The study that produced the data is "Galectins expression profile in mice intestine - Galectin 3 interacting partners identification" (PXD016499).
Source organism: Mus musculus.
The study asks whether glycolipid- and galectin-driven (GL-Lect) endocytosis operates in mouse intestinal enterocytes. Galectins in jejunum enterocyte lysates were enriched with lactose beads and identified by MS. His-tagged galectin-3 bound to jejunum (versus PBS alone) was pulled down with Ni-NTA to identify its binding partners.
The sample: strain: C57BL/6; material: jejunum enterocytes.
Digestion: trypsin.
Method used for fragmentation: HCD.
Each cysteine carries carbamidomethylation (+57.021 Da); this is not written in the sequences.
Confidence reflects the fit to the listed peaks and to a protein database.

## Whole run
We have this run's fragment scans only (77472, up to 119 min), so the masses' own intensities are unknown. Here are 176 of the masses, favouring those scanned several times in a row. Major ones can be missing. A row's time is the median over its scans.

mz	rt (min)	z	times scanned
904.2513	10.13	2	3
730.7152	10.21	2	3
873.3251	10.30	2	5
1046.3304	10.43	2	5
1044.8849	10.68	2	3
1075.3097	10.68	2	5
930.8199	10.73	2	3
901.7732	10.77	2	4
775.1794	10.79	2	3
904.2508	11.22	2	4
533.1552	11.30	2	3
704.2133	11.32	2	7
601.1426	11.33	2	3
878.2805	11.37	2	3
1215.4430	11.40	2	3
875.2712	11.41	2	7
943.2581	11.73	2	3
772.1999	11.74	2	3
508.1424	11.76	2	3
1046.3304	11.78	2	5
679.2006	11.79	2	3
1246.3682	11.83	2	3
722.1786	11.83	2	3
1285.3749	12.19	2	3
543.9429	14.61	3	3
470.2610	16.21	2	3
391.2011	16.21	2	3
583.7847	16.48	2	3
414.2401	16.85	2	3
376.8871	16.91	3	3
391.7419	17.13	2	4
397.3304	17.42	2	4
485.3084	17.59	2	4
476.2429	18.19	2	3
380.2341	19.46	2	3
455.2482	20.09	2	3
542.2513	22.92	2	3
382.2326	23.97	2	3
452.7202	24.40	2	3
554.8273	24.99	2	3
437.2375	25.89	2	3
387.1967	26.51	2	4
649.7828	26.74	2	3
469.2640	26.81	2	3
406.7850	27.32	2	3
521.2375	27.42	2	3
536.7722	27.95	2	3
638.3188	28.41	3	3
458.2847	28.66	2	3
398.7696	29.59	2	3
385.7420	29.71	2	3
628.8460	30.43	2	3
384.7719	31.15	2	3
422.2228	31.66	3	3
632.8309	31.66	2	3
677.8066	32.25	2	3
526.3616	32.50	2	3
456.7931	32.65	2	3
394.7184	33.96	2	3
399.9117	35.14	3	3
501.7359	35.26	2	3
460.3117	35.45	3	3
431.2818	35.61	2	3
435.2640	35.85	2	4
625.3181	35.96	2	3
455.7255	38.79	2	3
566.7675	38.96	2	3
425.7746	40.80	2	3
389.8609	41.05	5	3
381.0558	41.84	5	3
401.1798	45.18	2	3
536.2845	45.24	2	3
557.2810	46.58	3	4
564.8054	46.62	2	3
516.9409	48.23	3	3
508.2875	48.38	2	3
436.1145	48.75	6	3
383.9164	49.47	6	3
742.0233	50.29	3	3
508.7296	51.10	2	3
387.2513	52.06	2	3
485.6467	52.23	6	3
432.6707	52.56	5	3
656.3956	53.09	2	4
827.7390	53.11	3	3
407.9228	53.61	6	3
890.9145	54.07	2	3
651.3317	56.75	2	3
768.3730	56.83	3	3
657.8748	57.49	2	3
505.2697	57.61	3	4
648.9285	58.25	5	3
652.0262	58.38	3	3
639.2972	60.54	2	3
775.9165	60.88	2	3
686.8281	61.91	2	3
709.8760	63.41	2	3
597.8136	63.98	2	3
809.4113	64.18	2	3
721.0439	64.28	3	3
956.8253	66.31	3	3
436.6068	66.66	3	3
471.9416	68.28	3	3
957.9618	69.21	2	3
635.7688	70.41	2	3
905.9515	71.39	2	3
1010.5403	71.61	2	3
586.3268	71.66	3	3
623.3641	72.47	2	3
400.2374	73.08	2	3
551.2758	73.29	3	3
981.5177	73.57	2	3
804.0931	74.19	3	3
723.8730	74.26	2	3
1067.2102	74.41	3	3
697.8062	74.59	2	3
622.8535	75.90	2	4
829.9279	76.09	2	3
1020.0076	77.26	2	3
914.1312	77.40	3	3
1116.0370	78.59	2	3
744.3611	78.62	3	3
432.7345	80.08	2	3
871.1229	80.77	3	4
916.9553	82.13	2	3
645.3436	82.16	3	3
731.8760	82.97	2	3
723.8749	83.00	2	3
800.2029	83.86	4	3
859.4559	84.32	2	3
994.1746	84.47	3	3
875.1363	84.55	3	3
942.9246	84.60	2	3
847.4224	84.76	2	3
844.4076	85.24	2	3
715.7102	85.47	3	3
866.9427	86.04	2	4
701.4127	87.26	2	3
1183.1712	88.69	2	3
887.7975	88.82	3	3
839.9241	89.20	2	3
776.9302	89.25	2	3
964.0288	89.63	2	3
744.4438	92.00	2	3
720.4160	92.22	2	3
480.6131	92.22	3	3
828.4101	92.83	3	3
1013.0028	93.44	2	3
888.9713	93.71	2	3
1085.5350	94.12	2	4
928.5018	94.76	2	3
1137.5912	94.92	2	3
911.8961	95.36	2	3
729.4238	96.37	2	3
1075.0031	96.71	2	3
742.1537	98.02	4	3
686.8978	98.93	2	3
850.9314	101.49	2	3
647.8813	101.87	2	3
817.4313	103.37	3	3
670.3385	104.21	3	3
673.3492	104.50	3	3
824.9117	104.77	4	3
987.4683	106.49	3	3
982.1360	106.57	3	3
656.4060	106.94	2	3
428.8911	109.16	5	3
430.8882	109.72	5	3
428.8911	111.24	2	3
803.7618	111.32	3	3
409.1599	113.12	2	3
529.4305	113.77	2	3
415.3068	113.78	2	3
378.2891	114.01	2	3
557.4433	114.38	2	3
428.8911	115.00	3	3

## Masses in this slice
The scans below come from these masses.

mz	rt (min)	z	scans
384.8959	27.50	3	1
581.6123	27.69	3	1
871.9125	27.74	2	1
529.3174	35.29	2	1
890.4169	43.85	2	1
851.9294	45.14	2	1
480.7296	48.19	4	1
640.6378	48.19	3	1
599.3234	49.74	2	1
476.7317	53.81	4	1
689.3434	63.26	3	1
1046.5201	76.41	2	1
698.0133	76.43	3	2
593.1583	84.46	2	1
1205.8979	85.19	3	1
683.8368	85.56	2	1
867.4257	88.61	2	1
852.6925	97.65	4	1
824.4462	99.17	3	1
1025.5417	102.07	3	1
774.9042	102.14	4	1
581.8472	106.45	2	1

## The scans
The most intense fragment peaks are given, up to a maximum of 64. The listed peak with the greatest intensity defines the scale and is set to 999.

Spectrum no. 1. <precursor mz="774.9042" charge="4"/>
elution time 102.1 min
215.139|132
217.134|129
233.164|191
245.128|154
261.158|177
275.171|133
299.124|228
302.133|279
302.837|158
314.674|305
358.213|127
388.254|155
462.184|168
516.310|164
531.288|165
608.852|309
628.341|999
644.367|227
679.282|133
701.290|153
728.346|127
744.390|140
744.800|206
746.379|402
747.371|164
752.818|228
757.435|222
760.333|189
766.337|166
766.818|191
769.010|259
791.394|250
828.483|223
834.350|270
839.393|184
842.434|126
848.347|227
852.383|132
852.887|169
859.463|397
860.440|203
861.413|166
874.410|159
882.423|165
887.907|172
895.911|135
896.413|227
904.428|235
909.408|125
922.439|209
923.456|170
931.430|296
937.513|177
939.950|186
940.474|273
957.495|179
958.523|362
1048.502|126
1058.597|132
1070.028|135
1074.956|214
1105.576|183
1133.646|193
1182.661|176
Annotation:
275.171,y2 +QK
388.254,y3 +L
516.310,y4 +Q
644.367,y5 +Q
828.483,y7 +AL
1058.597,y9 +TE
904.428,y16^2+
939.950,y17^2+ +A
1070.028,y19^2+ +FI
302.133,b3 +TAE
746.379,b7
859.463,b8 +I
958.523,b9 +V
1105.576,b10 +F
895.911,y16-17^2+
931.430,y17-17^2+
728.346,b7-18
358.213,int PFI
896.413,y16-17^2+ 13C
Ranked matches:
1) TAELSPFIVFIAPTDQGTQTEALQQLQK plus a sodium ion in place of a proton (+21.982 Da), site not determined (40%)

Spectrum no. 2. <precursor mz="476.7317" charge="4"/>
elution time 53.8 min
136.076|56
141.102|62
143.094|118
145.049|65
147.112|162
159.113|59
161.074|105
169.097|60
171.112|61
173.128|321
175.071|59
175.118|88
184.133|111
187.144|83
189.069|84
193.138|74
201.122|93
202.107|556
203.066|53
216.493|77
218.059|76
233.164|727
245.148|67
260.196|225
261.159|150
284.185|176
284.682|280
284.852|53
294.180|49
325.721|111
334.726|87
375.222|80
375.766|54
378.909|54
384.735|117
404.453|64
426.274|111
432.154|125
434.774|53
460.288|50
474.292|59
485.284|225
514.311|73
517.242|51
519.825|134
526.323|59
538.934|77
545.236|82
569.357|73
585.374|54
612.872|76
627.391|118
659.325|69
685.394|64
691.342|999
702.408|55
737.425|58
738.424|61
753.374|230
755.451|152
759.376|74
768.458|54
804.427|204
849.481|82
Annotation:
147.112,y1 +K
460.288,y4 +NAK
702.408,y6 +LE
849.481,y7 +F
659.325,y11^2+
759.376,y13^2+ +AE
538.934,y14^3+ +P
404.453,y14^4+
189.069,b2 +GM
685.394,y6-17
161.074,a2
Ranked matches:
1) GMTPAEAEMHFLENAKK (90%)

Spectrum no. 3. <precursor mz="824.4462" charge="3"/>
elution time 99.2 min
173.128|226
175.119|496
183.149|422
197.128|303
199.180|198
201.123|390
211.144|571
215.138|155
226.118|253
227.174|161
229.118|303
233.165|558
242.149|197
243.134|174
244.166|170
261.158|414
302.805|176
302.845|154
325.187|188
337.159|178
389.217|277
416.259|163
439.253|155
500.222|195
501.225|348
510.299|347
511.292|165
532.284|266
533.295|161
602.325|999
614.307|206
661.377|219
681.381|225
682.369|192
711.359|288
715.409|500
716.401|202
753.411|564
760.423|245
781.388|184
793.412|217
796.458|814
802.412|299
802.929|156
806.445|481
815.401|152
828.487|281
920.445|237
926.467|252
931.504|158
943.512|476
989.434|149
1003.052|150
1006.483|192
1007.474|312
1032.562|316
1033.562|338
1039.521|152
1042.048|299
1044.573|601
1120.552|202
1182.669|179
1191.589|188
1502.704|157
Annotation:
175.119,y1 +R
416.259,y3 +LQ
602.325,y5 +GE
715.409,y6 +L
828.487,y7 +L
943.512,y8 +D
1044.573,y9 +T
1042.048,y18^2+
261.158,b2 +FL
389.217,b3 +Q
1033.562,y18-17^2+
233.165,a2
325.187,int QPV
Ranked matches:
1) FLQPVQKIDMNLTDLLGELQR (90%)

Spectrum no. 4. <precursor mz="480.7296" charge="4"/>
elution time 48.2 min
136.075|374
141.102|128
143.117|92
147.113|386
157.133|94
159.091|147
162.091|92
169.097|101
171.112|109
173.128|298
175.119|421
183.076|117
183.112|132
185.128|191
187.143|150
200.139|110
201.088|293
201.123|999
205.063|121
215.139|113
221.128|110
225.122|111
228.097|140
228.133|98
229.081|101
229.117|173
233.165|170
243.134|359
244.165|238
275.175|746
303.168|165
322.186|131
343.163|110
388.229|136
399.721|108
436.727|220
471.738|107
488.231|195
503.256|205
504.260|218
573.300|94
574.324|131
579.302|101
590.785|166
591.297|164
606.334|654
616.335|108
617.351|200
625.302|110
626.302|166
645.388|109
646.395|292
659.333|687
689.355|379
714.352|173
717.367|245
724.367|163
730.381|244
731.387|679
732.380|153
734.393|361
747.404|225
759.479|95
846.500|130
Relative to scan 2, this peptide measures about 15.99 Da heavier. Shared peaks include scan 2's y1 and y11^2+. Shifted by that mass: scan 2's b2 to 205.063.
Annotation:
147.113,y1 +K
659.333,y11^2+
205.063,b2 +GM[+15.9949]
Ranked matches:
1) GM[+15.9949]TPAEAEMHFLENAKK (60%)

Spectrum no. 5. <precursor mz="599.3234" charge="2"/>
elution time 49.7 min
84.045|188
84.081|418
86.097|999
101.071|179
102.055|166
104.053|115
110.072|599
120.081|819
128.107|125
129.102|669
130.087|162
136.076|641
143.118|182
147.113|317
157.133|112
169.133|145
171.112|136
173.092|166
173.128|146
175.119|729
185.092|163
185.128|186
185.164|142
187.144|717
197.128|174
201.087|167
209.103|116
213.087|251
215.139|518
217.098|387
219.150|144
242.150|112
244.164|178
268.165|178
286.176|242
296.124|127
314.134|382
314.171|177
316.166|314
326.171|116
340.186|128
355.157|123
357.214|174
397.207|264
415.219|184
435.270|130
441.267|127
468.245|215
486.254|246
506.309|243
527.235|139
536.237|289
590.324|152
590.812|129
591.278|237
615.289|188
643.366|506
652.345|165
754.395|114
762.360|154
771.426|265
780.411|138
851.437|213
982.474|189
Annotation:
175.119,y1 +R
435.270,y3 +FL
506.309,y4 +A
643.366,y5 +H
771.426,y6 +Q
213.087,b2 +[+26.0157]-EG
314.134,b3 +T
754.395,y6-17
296.124,b3-18
185.092,a2
590.812,parent-17^2+
84.045,imm. E-18
86.097,imm. L/I
101.071,imm. Q
102.055,imm. E
110.072,imm. H
120.081,imm. F
Ranked matches:
1) [+26.0157]-EGTLQHAFLR (70%)

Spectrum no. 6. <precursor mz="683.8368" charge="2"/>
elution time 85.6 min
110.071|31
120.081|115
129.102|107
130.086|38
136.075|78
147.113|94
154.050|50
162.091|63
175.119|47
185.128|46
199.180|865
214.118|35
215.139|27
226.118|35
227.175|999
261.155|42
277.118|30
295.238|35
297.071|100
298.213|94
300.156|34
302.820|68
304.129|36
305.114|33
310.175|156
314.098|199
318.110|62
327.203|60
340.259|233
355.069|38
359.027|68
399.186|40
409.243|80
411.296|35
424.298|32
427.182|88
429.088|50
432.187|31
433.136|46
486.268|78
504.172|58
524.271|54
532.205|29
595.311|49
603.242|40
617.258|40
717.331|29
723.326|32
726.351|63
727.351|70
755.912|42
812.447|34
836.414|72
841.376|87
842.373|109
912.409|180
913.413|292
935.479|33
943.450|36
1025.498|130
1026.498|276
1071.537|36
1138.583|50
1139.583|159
Annotation:
147.113,y1 +K
723.326,y6
836.414,y7 +L
935.479,y8 +V
304.129,b2 +[+42.0106]-FN
432.187,b3 +Q
129.102,y1-18
130.086,y1-17
162.091,a1
120.081,imm. F
Ranked matches:
1) [+42.0106]-FNQVLDQFGEK (40%)

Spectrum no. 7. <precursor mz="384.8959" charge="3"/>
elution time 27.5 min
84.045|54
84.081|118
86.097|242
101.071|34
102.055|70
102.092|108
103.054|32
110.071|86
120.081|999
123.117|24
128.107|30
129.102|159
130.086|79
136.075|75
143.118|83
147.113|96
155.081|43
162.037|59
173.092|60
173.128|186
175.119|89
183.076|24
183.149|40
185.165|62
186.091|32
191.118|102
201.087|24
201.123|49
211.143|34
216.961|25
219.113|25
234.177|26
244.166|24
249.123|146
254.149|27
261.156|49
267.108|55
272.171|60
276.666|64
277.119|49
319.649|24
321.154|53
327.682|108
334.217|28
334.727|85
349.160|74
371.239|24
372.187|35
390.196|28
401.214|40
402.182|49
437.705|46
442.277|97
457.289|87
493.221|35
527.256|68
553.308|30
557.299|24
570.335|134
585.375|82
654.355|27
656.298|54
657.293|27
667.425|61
Annotation: -
Ranked matches: unassigned

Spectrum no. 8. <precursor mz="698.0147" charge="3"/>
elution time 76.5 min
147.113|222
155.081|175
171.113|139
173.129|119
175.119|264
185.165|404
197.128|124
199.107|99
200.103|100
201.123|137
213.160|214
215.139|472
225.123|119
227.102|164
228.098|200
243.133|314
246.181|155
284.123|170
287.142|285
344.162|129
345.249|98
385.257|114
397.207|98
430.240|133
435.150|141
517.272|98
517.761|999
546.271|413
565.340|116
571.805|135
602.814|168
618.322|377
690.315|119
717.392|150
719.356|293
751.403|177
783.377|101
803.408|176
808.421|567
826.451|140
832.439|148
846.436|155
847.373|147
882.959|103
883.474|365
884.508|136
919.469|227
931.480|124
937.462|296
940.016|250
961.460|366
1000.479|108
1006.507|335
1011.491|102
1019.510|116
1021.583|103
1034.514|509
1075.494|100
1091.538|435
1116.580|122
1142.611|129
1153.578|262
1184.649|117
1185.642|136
Annotation:
175.119,y1 +R
517.272,y4 +NLD
618.322,y5 +T
717.392,y6 +V
846.436,y7 +E
961.460,y8 +D
228.098,b2 +[+26.0157]-SN
690.315,b6
803.408,b7 +I
931.480,b8 +Q
1000.479,b9-18
200.103,a2
Ranked matches:
1) [+26.0157]-SNPVHEIQSLDEVTNLDR (75%)

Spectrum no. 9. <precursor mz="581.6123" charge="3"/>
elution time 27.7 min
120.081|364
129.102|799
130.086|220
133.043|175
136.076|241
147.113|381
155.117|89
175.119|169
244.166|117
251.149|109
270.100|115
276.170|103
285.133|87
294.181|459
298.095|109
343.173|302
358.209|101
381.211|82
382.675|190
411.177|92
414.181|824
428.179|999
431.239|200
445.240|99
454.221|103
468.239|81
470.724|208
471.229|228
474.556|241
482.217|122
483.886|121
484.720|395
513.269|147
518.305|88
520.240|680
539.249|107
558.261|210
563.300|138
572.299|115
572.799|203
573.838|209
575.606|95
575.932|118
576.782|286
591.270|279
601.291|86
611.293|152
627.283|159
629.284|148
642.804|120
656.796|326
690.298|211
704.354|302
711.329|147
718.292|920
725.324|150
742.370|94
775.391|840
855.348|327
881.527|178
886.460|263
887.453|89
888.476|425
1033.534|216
Annotation:
147.113,y1 +K
294.181,y2 +F
431.239,y3 +H
591.270,y4 +C
704.354,y5 +I
775.391,y6 +A
888.476,y7 +L
513.269,y8^2+ +H
343.173,b3 +RAD
471.229,b4 +Q
558.261,b5 +S
718.292,b6 +C
855.348,b7 +H
428.179,b7^2+
484.720,b8^2+ +L
520.240,b9^2+ +A
576.782,b10^2+ +I
656.796,b11^2+ +C
725.324,b12^2+ +H
129.102,y1-18
130.086,y1-17
690.298,a6
575.606,parent-18^3+
575.932,parent-17^3+
251.149,int HL
270.100,int CH-28
285.133,int HF
298.095,int CH
411.177,int CHL
482.217,int CHLA
120.081,imm. F
133.043,imm. C(cam)
Ranked matches:
1) RADQSCHLAICHFK (99%)
Apparently also in the isolation window: KFAELQSPNK (2+), giving b2 276.170, y3 358.209, y4 445.240, y8 886.460, y9 1033.534

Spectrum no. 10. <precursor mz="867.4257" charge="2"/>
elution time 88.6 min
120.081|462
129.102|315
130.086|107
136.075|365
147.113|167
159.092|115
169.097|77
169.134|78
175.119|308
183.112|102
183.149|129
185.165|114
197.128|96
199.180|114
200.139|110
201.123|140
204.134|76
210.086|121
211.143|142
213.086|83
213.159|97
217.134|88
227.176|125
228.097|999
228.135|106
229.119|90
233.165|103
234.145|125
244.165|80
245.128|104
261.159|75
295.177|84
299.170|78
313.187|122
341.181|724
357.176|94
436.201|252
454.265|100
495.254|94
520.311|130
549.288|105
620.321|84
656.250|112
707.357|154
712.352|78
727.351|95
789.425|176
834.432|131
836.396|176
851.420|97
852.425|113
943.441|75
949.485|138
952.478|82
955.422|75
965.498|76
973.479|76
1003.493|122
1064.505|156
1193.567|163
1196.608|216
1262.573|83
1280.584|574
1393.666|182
Annotation:
147.113,y1 +K
234.145,y2 +S
436.201,y4 +SD
549.288,y5 +I
620.321,y6 +A
707.357,y7 +S
836.396,y8 +E
949.485,y9 +I
1064.505,y10 +D
1280.584,y12 +SE
1393.666,y13 +I
228.097,b2 +[+42.0106]-AN
341.181,b3 +L
454.265,b4 +I
129.102,y1-18
130.086,y1-17
1262.573,y12-18
210.086,b2-18
313.187,a3
183.112,int IS-18
199.180,int LI-28
200.139,int NL-28
201.123,int IS
227.176,int LI
228.135,int NL
229.119,int DI
Ranked matches:
1) [+42.0106]-ANLISEDIESAISDSK (85%)

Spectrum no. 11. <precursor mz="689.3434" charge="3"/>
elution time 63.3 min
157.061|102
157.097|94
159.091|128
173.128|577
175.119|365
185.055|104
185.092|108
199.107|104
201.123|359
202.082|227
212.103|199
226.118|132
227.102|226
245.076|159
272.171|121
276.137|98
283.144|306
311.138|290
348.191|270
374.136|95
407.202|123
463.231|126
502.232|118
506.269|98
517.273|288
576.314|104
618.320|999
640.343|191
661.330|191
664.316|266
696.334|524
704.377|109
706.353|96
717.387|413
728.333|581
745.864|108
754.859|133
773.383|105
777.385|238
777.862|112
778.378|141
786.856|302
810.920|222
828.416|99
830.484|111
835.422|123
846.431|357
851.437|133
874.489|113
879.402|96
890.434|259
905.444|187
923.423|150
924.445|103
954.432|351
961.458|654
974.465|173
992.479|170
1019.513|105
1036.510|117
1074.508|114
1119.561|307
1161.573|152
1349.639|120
Annotation:
175.119,y1 +R
517.273,y4 +NLD
618.320,y5 +T
717.387,y6 +V
846.431,y7 +E
961.458,y8 +D
1161.573,y10 +SL
202.082,b2 +SN
777.385,b7
905.444,b8 +Q
992.479,b9 +S
1349.639,b12 +LDE
828.416,y7-18
185.055,b2-17
974.465,b9-18
463.231,int PVHE
576.314,int PVHEI
704.377,int PVHEIQ
Ranked matches:
1) SNPVHEIQSLDEVTNLDR (99%)
Apparently also in the isolation window: ASQKPQPNFPSPEYM[+15.9949]IFDHEFTK (4+), giving b6 640.343, y5 661.330, b8 851.437, y7 923.423, y8 1036.510

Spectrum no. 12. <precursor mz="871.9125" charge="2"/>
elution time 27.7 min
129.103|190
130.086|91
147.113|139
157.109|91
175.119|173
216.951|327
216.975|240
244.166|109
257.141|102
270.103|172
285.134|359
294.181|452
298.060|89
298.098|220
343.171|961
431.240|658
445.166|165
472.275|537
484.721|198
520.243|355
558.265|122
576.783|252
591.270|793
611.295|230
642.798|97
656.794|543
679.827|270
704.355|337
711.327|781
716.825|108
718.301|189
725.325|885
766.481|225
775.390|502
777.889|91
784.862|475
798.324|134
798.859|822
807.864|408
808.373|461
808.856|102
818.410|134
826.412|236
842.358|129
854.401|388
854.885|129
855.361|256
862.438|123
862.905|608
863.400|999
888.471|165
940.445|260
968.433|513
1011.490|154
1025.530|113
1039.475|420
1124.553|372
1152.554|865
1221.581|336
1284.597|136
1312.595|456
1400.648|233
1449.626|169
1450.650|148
The same neutral mass as scan 9, in a different charge state and at about the same time. Shared peaks include that scan's b12^2+, y1, y2, y3, y4, y5, y6 and y7.
Annotation:
147.113,y1 +K
294.181,y2 +F
431.240,y3 +H
591.270,y4 +C
704.355,y5 +I
775.390,y6 +A
888.471,y7 +L
1025.530,y8 +H
1400.648,y11 +QSC
343.171,b3 +RAD
558.265,b5 +QS
718.301,b6 +C
855.361,b7 +H
968.433,b8 +L
484.721,b8^2+
1039.475,b9 +A
520.243,b9^2+
1152.554,b10 +I
576.783,b10^2+
1312.595,b11 +C
656.794,b11^2+
1449.626,b12 +H
725.325,b12^2+
798.859,b13^2+ +F
129.103,y1-18
130.086,y1-17
784.862,y13-18^2+
716.825,b12-17^2+
940.445,a8
1284.597,a11
862.905,parent-18^2+
863.400,parent-17^2+
257.141,int HF-28
270.103,int CH-28
285.134,int HF
298.098,int CH
445.166,int CHF
Ranked matches:
1) RADQSCHLAICHFK (99%)

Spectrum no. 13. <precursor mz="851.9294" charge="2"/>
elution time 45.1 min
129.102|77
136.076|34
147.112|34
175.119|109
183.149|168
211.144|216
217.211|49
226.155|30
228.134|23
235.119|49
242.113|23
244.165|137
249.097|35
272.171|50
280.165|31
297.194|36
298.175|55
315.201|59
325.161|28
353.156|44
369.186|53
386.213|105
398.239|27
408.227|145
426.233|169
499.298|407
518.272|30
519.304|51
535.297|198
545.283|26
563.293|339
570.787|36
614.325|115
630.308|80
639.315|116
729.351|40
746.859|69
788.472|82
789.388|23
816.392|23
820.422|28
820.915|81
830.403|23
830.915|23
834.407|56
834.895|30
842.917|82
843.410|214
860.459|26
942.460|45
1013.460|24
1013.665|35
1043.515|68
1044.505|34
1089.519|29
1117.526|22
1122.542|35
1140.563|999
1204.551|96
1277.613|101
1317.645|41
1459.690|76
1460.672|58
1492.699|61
Annotation:
175.119,y1 +R
386.213,y3 +PN
499.298,y4 +L
614.325,y5 +D
729.351,y6 +D
942.460,y8 +VN
1043.515,y9 +T
1140.563,y10 +P
570.787,y10^2+
1277.613,y11 +H
639.315,y11^2+
1492.699,y13 +SQ
746.859,y13^2+
211.144,b2 +[+26.0157]-AL
298.175,b3 +S
426.233,b4 +Q
563.293,b5 +H
860.459,b8 +PTV
1089.519,b10 +ND
1204.551,b11 +D
1317.645,b12 +L
369.186,y3-17
1122.542,y10-18
630.308,y11-18^2+
280.165,b3-18
408.227,b4-18
545.283,b5-18
183.149,a2
398.239,a4
535.297,a5
842.917,parent-18^2+
235.119,int HP
353.156,int SQH
Ranked matches:
1) [+26.0157]-ALSQHPTVNDDLPNR (85%)

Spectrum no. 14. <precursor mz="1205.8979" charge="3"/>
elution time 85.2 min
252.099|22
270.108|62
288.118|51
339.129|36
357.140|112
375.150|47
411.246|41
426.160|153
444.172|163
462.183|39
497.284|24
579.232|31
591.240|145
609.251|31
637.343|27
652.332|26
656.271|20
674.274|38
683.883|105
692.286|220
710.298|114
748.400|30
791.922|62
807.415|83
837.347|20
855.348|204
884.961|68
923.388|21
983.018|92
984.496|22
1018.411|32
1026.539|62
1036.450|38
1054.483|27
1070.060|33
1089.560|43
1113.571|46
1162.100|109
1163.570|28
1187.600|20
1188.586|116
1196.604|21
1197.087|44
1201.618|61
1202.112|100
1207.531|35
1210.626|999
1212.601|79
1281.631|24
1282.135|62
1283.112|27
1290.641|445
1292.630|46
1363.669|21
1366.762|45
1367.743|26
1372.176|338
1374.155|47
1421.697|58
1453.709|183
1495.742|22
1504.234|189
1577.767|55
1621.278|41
Annotation:
411.246,y3 +HVR
637.343,y5 +PE
497.284,y8^2+ +SLR
1366.762,y11 +PLY
683.883,y11^2+
748.400,y12^2+ +E
791.922,y13^2+ +S
884.961,y14^2+ +W
983.018,y16^2+ +PV
1026.539,y17^2+ +S
1070.060,y18^2+ +S
1113.571,y19^2+ +S
1162.100,y20^2+ +P
1210.626,y21^2+ +P
1290.641,y22^2+ +C
1372.176,y23^2+ +Y
1453.709,y24^2+ +Y
1504.234,y25^2+ +T
1577.767,y26^2+ +F
1621.278,y27^2+ +S
288.118,b3 +[+42.0106]-ASS
375.150,b4 +S
462.183,b5 +S
609.251,b6 +F
710.298,b7 +T
1201.618,y21-18^2+
1202.112,y21-17^2+
1281.631,y22-18^2+
1282.135,y22-17^2+
1363.669,y23-17^2+
270.108,b3-18
357.140,b4-18
444.172,b5-18
591.240,b6-18
692.286,b7-18
855.348,b8-18
1018.411,b9-18
Ranked matches:
1) [+42.0106]-ASSSSFTYYCPPSSSPVWSEPLYSLRPEHVR (99%)

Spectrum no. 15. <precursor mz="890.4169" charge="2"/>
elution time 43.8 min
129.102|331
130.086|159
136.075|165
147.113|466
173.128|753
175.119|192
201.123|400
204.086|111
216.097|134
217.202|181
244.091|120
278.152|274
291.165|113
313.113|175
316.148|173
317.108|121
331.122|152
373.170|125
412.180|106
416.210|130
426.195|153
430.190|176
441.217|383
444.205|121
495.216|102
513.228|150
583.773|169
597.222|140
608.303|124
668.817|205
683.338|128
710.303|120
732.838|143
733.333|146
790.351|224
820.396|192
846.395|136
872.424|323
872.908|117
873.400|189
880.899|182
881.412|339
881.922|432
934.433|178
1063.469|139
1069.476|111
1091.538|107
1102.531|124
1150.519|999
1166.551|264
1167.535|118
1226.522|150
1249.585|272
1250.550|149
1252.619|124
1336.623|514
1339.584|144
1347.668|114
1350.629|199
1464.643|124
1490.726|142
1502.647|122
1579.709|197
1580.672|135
Annotation:
147.113,y1 +K
278.152,y2 +M
441.217,y3 +Y
683.338,y5 +EI
820.396,y6 +H
934.433,y7 +N
1063.469,y8 +E
1150.519,y9 +S
1249.585,y10 +V
1336.623,y11 +S
668.817,y11^2+
732.838,y13^2+ +GA
1579.709,y14 +D
790.351,y14^2+
201.123,b2 +SL
316.148,b3 +D
373.170,b4 +G
444.205,b5 +A
846.395,b9
1226.522,b12 +NHE
1502.647,b14 +IY
129.102,y1-18
130.086,y1-17
426.195,b5-18
513.228,b6-18
173.128,a2
416.210,a5
881.412,parent-18^2+
216.097,int GAS
244.091,int EN
313.113,int SEN-18
331.122,int SEN
430.190,int VSEN
136.075,imm. Y
733.333,y13^2+ 13C
Ranked matches:
1) SLDGASVSENHEIYMK (99%)

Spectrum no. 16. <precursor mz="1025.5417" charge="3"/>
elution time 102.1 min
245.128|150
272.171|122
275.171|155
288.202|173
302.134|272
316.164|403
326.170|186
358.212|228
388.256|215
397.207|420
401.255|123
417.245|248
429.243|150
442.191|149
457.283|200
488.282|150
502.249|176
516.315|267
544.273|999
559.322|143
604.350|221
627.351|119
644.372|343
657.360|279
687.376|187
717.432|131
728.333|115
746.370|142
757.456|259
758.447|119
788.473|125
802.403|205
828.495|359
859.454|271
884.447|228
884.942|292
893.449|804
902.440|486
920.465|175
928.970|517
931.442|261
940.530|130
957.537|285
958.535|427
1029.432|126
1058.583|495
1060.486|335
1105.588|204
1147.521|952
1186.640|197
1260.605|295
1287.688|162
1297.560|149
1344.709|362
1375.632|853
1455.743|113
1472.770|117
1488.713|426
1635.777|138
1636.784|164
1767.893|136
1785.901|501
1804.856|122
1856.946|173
Annotation:
275.171,y2 +QK
388.256,y3 +L
516.315,y4 +Q
644.372,y5 +Q
757.456,y6 +L
828.495,y7 +A
957.537,y8 +E
1058.583,y9 +T
1186.640,y10 +Q
1287.688,y11 +T
1344.709,y12 +G
1472.770,y13 +Q
1785.901,y16 +PTD
893.449,y16^2+
1856.946,y17 +A
928.970,y17^2+
302.134,b3 +TAE
502.249,b5 +LS
746.370,b7 +PF
859.454,b8 +I
1105.588,b10 +VF
627.351,y5-17
1455.743,y13-17
1767.893,y16-18
884.447,y16-18^2+
884.942,y16-17^2+
920.465,y17-17^2+
397.207,b4-18
245.128,int PF
358.212,int PFI
442.191,int PTDQ
457.283,int PFIV
604.350,int PFIVF
717.432,int PFIVFI
Ranked matches:
1) TAELSPFIVFIAPTDQGTQTEALQQLQK (99%)

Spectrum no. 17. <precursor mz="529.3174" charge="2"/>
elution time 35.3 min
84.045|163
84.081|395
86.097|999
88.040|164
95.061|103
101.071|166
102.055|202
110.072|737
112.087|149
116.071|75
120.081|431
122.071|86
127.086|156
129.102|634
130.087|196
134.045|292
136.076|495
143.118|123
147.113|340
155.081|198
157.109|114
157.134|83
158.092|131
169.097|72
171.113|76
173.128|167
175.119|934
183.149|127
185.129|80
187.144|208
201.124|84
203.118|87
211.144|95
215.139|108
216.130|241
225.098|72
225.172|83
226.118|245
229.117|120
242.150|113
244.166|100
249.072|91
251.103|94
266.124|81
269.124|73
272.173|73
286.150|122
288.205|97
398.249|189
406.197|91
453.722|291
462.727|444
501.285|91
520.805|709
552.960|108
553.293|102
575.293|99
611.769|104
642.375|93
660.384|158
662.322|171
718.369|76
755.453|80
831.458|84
Annotation:
175.119,y1 +R
660.384,y5
398.249,b3 +RLQ
642.375,b5 +PF
755.453,b6 +L
157.109,y1-18
158.092,y1-17
286.150,y2-17
520.805,parent-17^2+
84.045,imm. Q-17
86.097,imm. L/I
101.071,imm. Q
112.087,imm. R-17
120.081,imm. F
Ranked matches:
1) RLQPFLQR (95%)

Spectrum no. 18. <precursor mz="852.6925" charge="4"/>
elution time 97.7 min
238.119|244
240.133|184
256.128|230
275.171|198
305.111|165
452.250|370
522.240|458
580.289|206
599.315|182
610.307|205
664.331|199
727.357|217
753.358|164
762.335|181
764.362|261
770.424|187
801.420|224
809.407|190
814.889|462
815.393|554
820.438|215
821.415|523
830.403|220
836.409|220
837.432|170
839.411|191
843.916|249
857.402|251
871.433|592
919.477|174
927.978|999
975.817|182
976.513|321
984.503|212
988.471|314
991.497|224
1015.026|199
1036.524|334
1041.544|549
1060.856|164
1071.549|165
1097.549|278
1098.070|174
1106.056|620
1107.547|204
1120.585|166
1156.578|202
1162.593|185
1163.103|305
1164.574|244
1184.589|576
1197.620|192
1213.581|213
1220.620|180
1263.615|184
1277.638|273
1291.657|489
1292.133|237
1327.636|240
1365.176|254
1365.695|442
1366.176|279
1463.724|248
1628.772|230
Annotation:
1036.524,y8
1164.574,y9 +Q
1327.636,y10 +Y
664.331,y10^2+
764.362,y12^2+ +AE
1628.772,y13 +T
814.889,y13^2+
871.433,y14^2+ +L
927.978,y15^2+ +L
984.503,y16^2+ +I
1041.544,y17^2+ +N
1106.056,y18^2+ +E
1162.593,y19^2+ +I
1291.657,y22^2+ +GNS
1365.176,y23^2+ +F
975.817,y25^3+ +PV
1060.856,y28^3+ +PSA
1197.620,b12
919.477,y15-17^2+
1097.549,y18-17^2+
809.407,b8-17
238.119,int PSA-18
256.128,int PSA
452.250,int PSAPV
599.315,int PSAPVF
815.393,y13^2+ 13C
1163.103,y19^2+ 13C
Ranked matches:
1) NLPSAPVFGNSIENILLTAEYQTSNRFHFK (99%)

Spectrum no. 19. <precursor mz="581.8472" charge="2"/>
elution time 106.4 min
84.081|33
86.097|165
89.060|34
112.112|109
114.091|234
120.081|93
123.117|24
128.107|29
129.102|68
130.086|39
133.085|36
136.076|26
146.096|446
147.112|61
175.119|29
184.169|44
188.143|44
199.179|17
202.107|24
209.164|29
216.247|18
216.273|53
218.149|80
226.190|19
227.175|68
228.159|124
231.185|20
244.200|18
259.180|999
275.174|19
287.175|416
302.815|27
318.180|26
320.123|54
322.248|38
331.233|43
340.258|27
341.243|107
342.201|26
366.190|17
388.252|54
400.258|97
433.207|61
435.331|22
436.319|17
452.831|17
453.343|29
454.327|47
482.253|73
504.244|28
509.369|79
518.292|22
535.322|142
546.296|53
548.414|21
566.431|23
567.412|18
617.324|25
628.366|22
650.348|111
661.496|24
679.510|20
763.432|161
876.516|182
Annotation:
147.112,y1 +K
218.149,y2 +A
331.233,y3 +L
388.252,y4 +G
535.322,y5 +F
650.348,y6 +D
763.432,y7 +I
876.516,y8 +L
287.175,b2 +[+26.0157]-LF
400.258,b3 +L
628.366,b5 +ID
129.102,y1-18
130.086,y1-17
518.292,y5-17
112.112,a1
259.180,a2
199.179,int LI-28
227.175,int LI
318.180,int FGL
320.123,int DFG
342.201,int LID
433.207,int IDFG
84.081,imm. K-17
86.097,imm. L/I
120.081,imm. F
Ranked matches:
1) [+26.0157]-LFLIDFGLAK (85%)

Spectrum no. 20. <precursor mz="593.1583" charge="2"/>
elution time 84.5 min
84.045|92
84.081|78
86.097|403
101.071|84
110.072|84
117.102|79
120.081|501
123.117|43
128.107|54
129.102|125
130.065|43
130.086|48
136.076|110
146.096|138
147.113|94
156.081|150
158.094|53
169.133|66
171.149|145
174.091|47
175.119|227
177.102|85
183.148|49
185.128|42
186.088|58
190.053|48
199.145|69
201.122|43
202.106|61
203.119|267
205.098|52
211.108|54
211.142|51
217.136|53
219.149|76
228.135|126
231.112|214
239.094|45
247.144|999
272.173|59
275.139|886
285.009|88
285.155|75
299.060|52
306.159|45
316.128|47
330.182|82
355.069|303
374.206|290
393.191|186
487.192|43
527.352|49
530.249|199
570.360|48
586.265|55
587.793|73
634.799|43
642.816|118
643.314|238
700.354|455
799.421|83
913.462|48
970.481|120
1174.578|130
Annotation: -
Ranked matches: none found

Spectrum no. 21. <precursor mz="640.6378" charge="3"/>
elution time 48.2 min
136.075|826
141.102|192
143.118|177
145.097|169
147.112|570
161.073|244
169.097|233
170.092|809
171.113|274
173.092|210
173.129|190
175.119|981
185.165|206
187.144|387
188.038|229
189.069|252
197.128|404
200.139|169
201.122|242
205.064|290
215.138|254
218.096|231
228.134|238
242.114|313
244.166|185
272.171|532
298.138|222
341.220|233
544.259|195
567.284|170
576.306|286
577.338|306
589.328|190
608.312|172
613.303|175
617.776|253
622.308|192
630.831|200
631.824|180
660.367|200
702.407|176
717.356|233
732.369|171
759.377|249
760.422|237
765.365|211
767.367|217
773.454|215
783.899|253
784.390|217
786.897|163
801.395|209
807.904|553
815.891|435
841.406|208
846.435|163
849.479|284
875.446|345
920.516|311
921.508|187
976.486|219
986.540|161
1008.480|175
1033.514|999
Compared with scan 2, this peptide measures about 15.99 Da heavier. The peaks in common include that scan's b2, y1, y6 and y7. Moved by the same mass, divided by the ion's charge: scan 2's y13^2+ to 767.367.
Annotation:
147.112,y1 +K
589.328,y5
702.407,y6 +L
849.479,y7 +F
986.540,y8 +H
567.284,y9^2+ +M[+15.9949]
631.824,y10^2+ +E
767.367,y13^2+ +AEA
815.891,y14^2+ +P
189.069,b2 +GM
783.899,y14-64^2+
161.073,a2
Ranked matches:
1) GMTPAEAEM[+15.9949]HFLENAKK (65%)
2) GM[+15.9949]TPAEAEMHFLENAKK (35%)
The peaks do not settle the modification site.

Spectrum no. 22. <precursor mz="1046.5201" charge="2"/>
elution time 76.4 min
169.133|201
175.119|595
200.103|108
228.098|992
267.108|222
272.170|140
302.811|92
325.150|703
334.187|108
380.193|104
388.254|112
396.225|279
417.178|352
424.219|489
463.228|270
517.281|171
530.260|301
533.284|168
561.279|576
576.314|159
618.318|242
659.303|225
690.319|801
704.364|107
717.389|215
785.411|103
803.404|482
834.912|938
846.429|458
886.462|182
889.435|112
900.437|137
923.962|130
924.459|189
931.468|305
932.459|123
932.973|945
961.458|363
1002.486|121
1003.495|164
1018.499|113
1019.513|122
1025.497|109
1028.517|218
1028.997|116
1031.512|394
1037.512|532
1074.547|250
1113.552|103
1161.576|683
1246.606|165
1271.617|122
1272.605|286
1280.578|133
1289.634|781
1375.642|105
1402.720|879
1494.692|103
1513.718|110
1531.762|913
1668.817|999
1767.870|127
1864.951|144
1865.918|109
Against scan 11, the neutral mass is about 26.02 Da heavier. The peaks in common include scan 11's y1, y5, y6, y7, y8 and y10. Shifted by that mass: that scan's b2 to 228.098, b7 to 803.404, b8 to 931.468, b9 to 1018.499, b12 to 1375.642.
Annotation:
175.119,y1 +R
618.318,y5
717.389,y6 +V
846.429,y7 +E
961.458,y8 +D
1074.547,y9 +L
1161.576,y10 +S
1289.634,y11 +Q
1402.720,y12 +I
1531.762,y13 +E
1668.817,y14 +H
834.912,y14^2+
1767.870,y15 +V
1864.951,y16 +P
932.973,y16^2+
228.098,b2 +[+26.0157]-SN
325.150,b3 +P
424.219,b4 +V
561.279,b5 +H
690.319,b6 +E
803.404,b7 +I
931.468,b8 +Q
1018.499,b9 +S
1246.606,b11 +LD
1375.642,b12 +E
1271.617,y11-18
1272.605,y11-17
923.962,y16-18^2+
924.459,y16-17^2+
200.103,a2
396.225,a4
533.284,a5
1037.512,parent-18^2+
267.108,int HE
334.187,int PVH
380.193,int HEI
463.228,int PVHE
576.314,int PVHEI
Ranked matches:
1) [+26.0157]-SNPVHEIQSLDEVTNLDR (90%)

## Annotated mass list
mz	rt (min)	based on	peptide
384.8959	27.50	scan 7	unlabelled
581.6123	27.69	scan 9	RADQSCHLAICHFK
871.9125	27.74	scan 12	RADQSCHLAICHFK
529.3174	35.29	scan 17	RLQPFLQR
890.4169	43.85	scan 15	SLDGASVSENHEIYMK
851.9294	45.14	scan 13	[+26.0157]-ALSQHPTVNDDLPNR
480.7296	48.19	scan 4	GM[+15.9949]TPAEAEMHFLENAKK (uncertain)
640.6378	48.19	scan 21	GMTPAEAEM[+15.9949]HFLENAKK (site uncertain)
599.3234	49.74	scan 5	[+26.0157]-EGTLQHAFLR (uncertain)
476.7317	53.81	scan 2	GMTPAEAEMHFLENAKK
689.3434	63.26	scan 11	SNPVHEIQSLDEVTNLDR
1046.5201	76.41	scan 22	[+26.0157]-SNPVHEIQSLDEVTNLDR
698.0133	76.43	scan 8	[+26.0157]-SNPVHEIQSLDEVTNLDR (uncertain)
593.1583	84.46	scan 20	unlabelled
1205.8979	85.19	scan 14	[+42.0106]-ASSSSFTYYCPPSSSPVWSEPLYSLRPEHVR
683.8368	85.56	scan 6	[+42.0106]-FNQVLDQFGEK (only a guess)
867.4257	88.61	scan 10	[+42.0106]-ANLISEDIESAISDSK
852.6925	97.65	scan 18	NLPSAPVFGNSIENILLTAEYQTSNRFHFK
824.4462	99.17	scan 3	FLQPVQKIDMNLTDLLGELQR
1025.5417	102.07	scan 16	TAELSPFIVFIAPTDQGTQTEALQQLQK
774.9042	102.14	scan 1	TAELSPFIVFIAPTDQGTQTEALQQLQK plus a sodium ion in place of a proton (+21.982 Da), site not determined (only a guess)
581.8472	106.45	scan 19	[+26.0157]-LFLIDFGLAK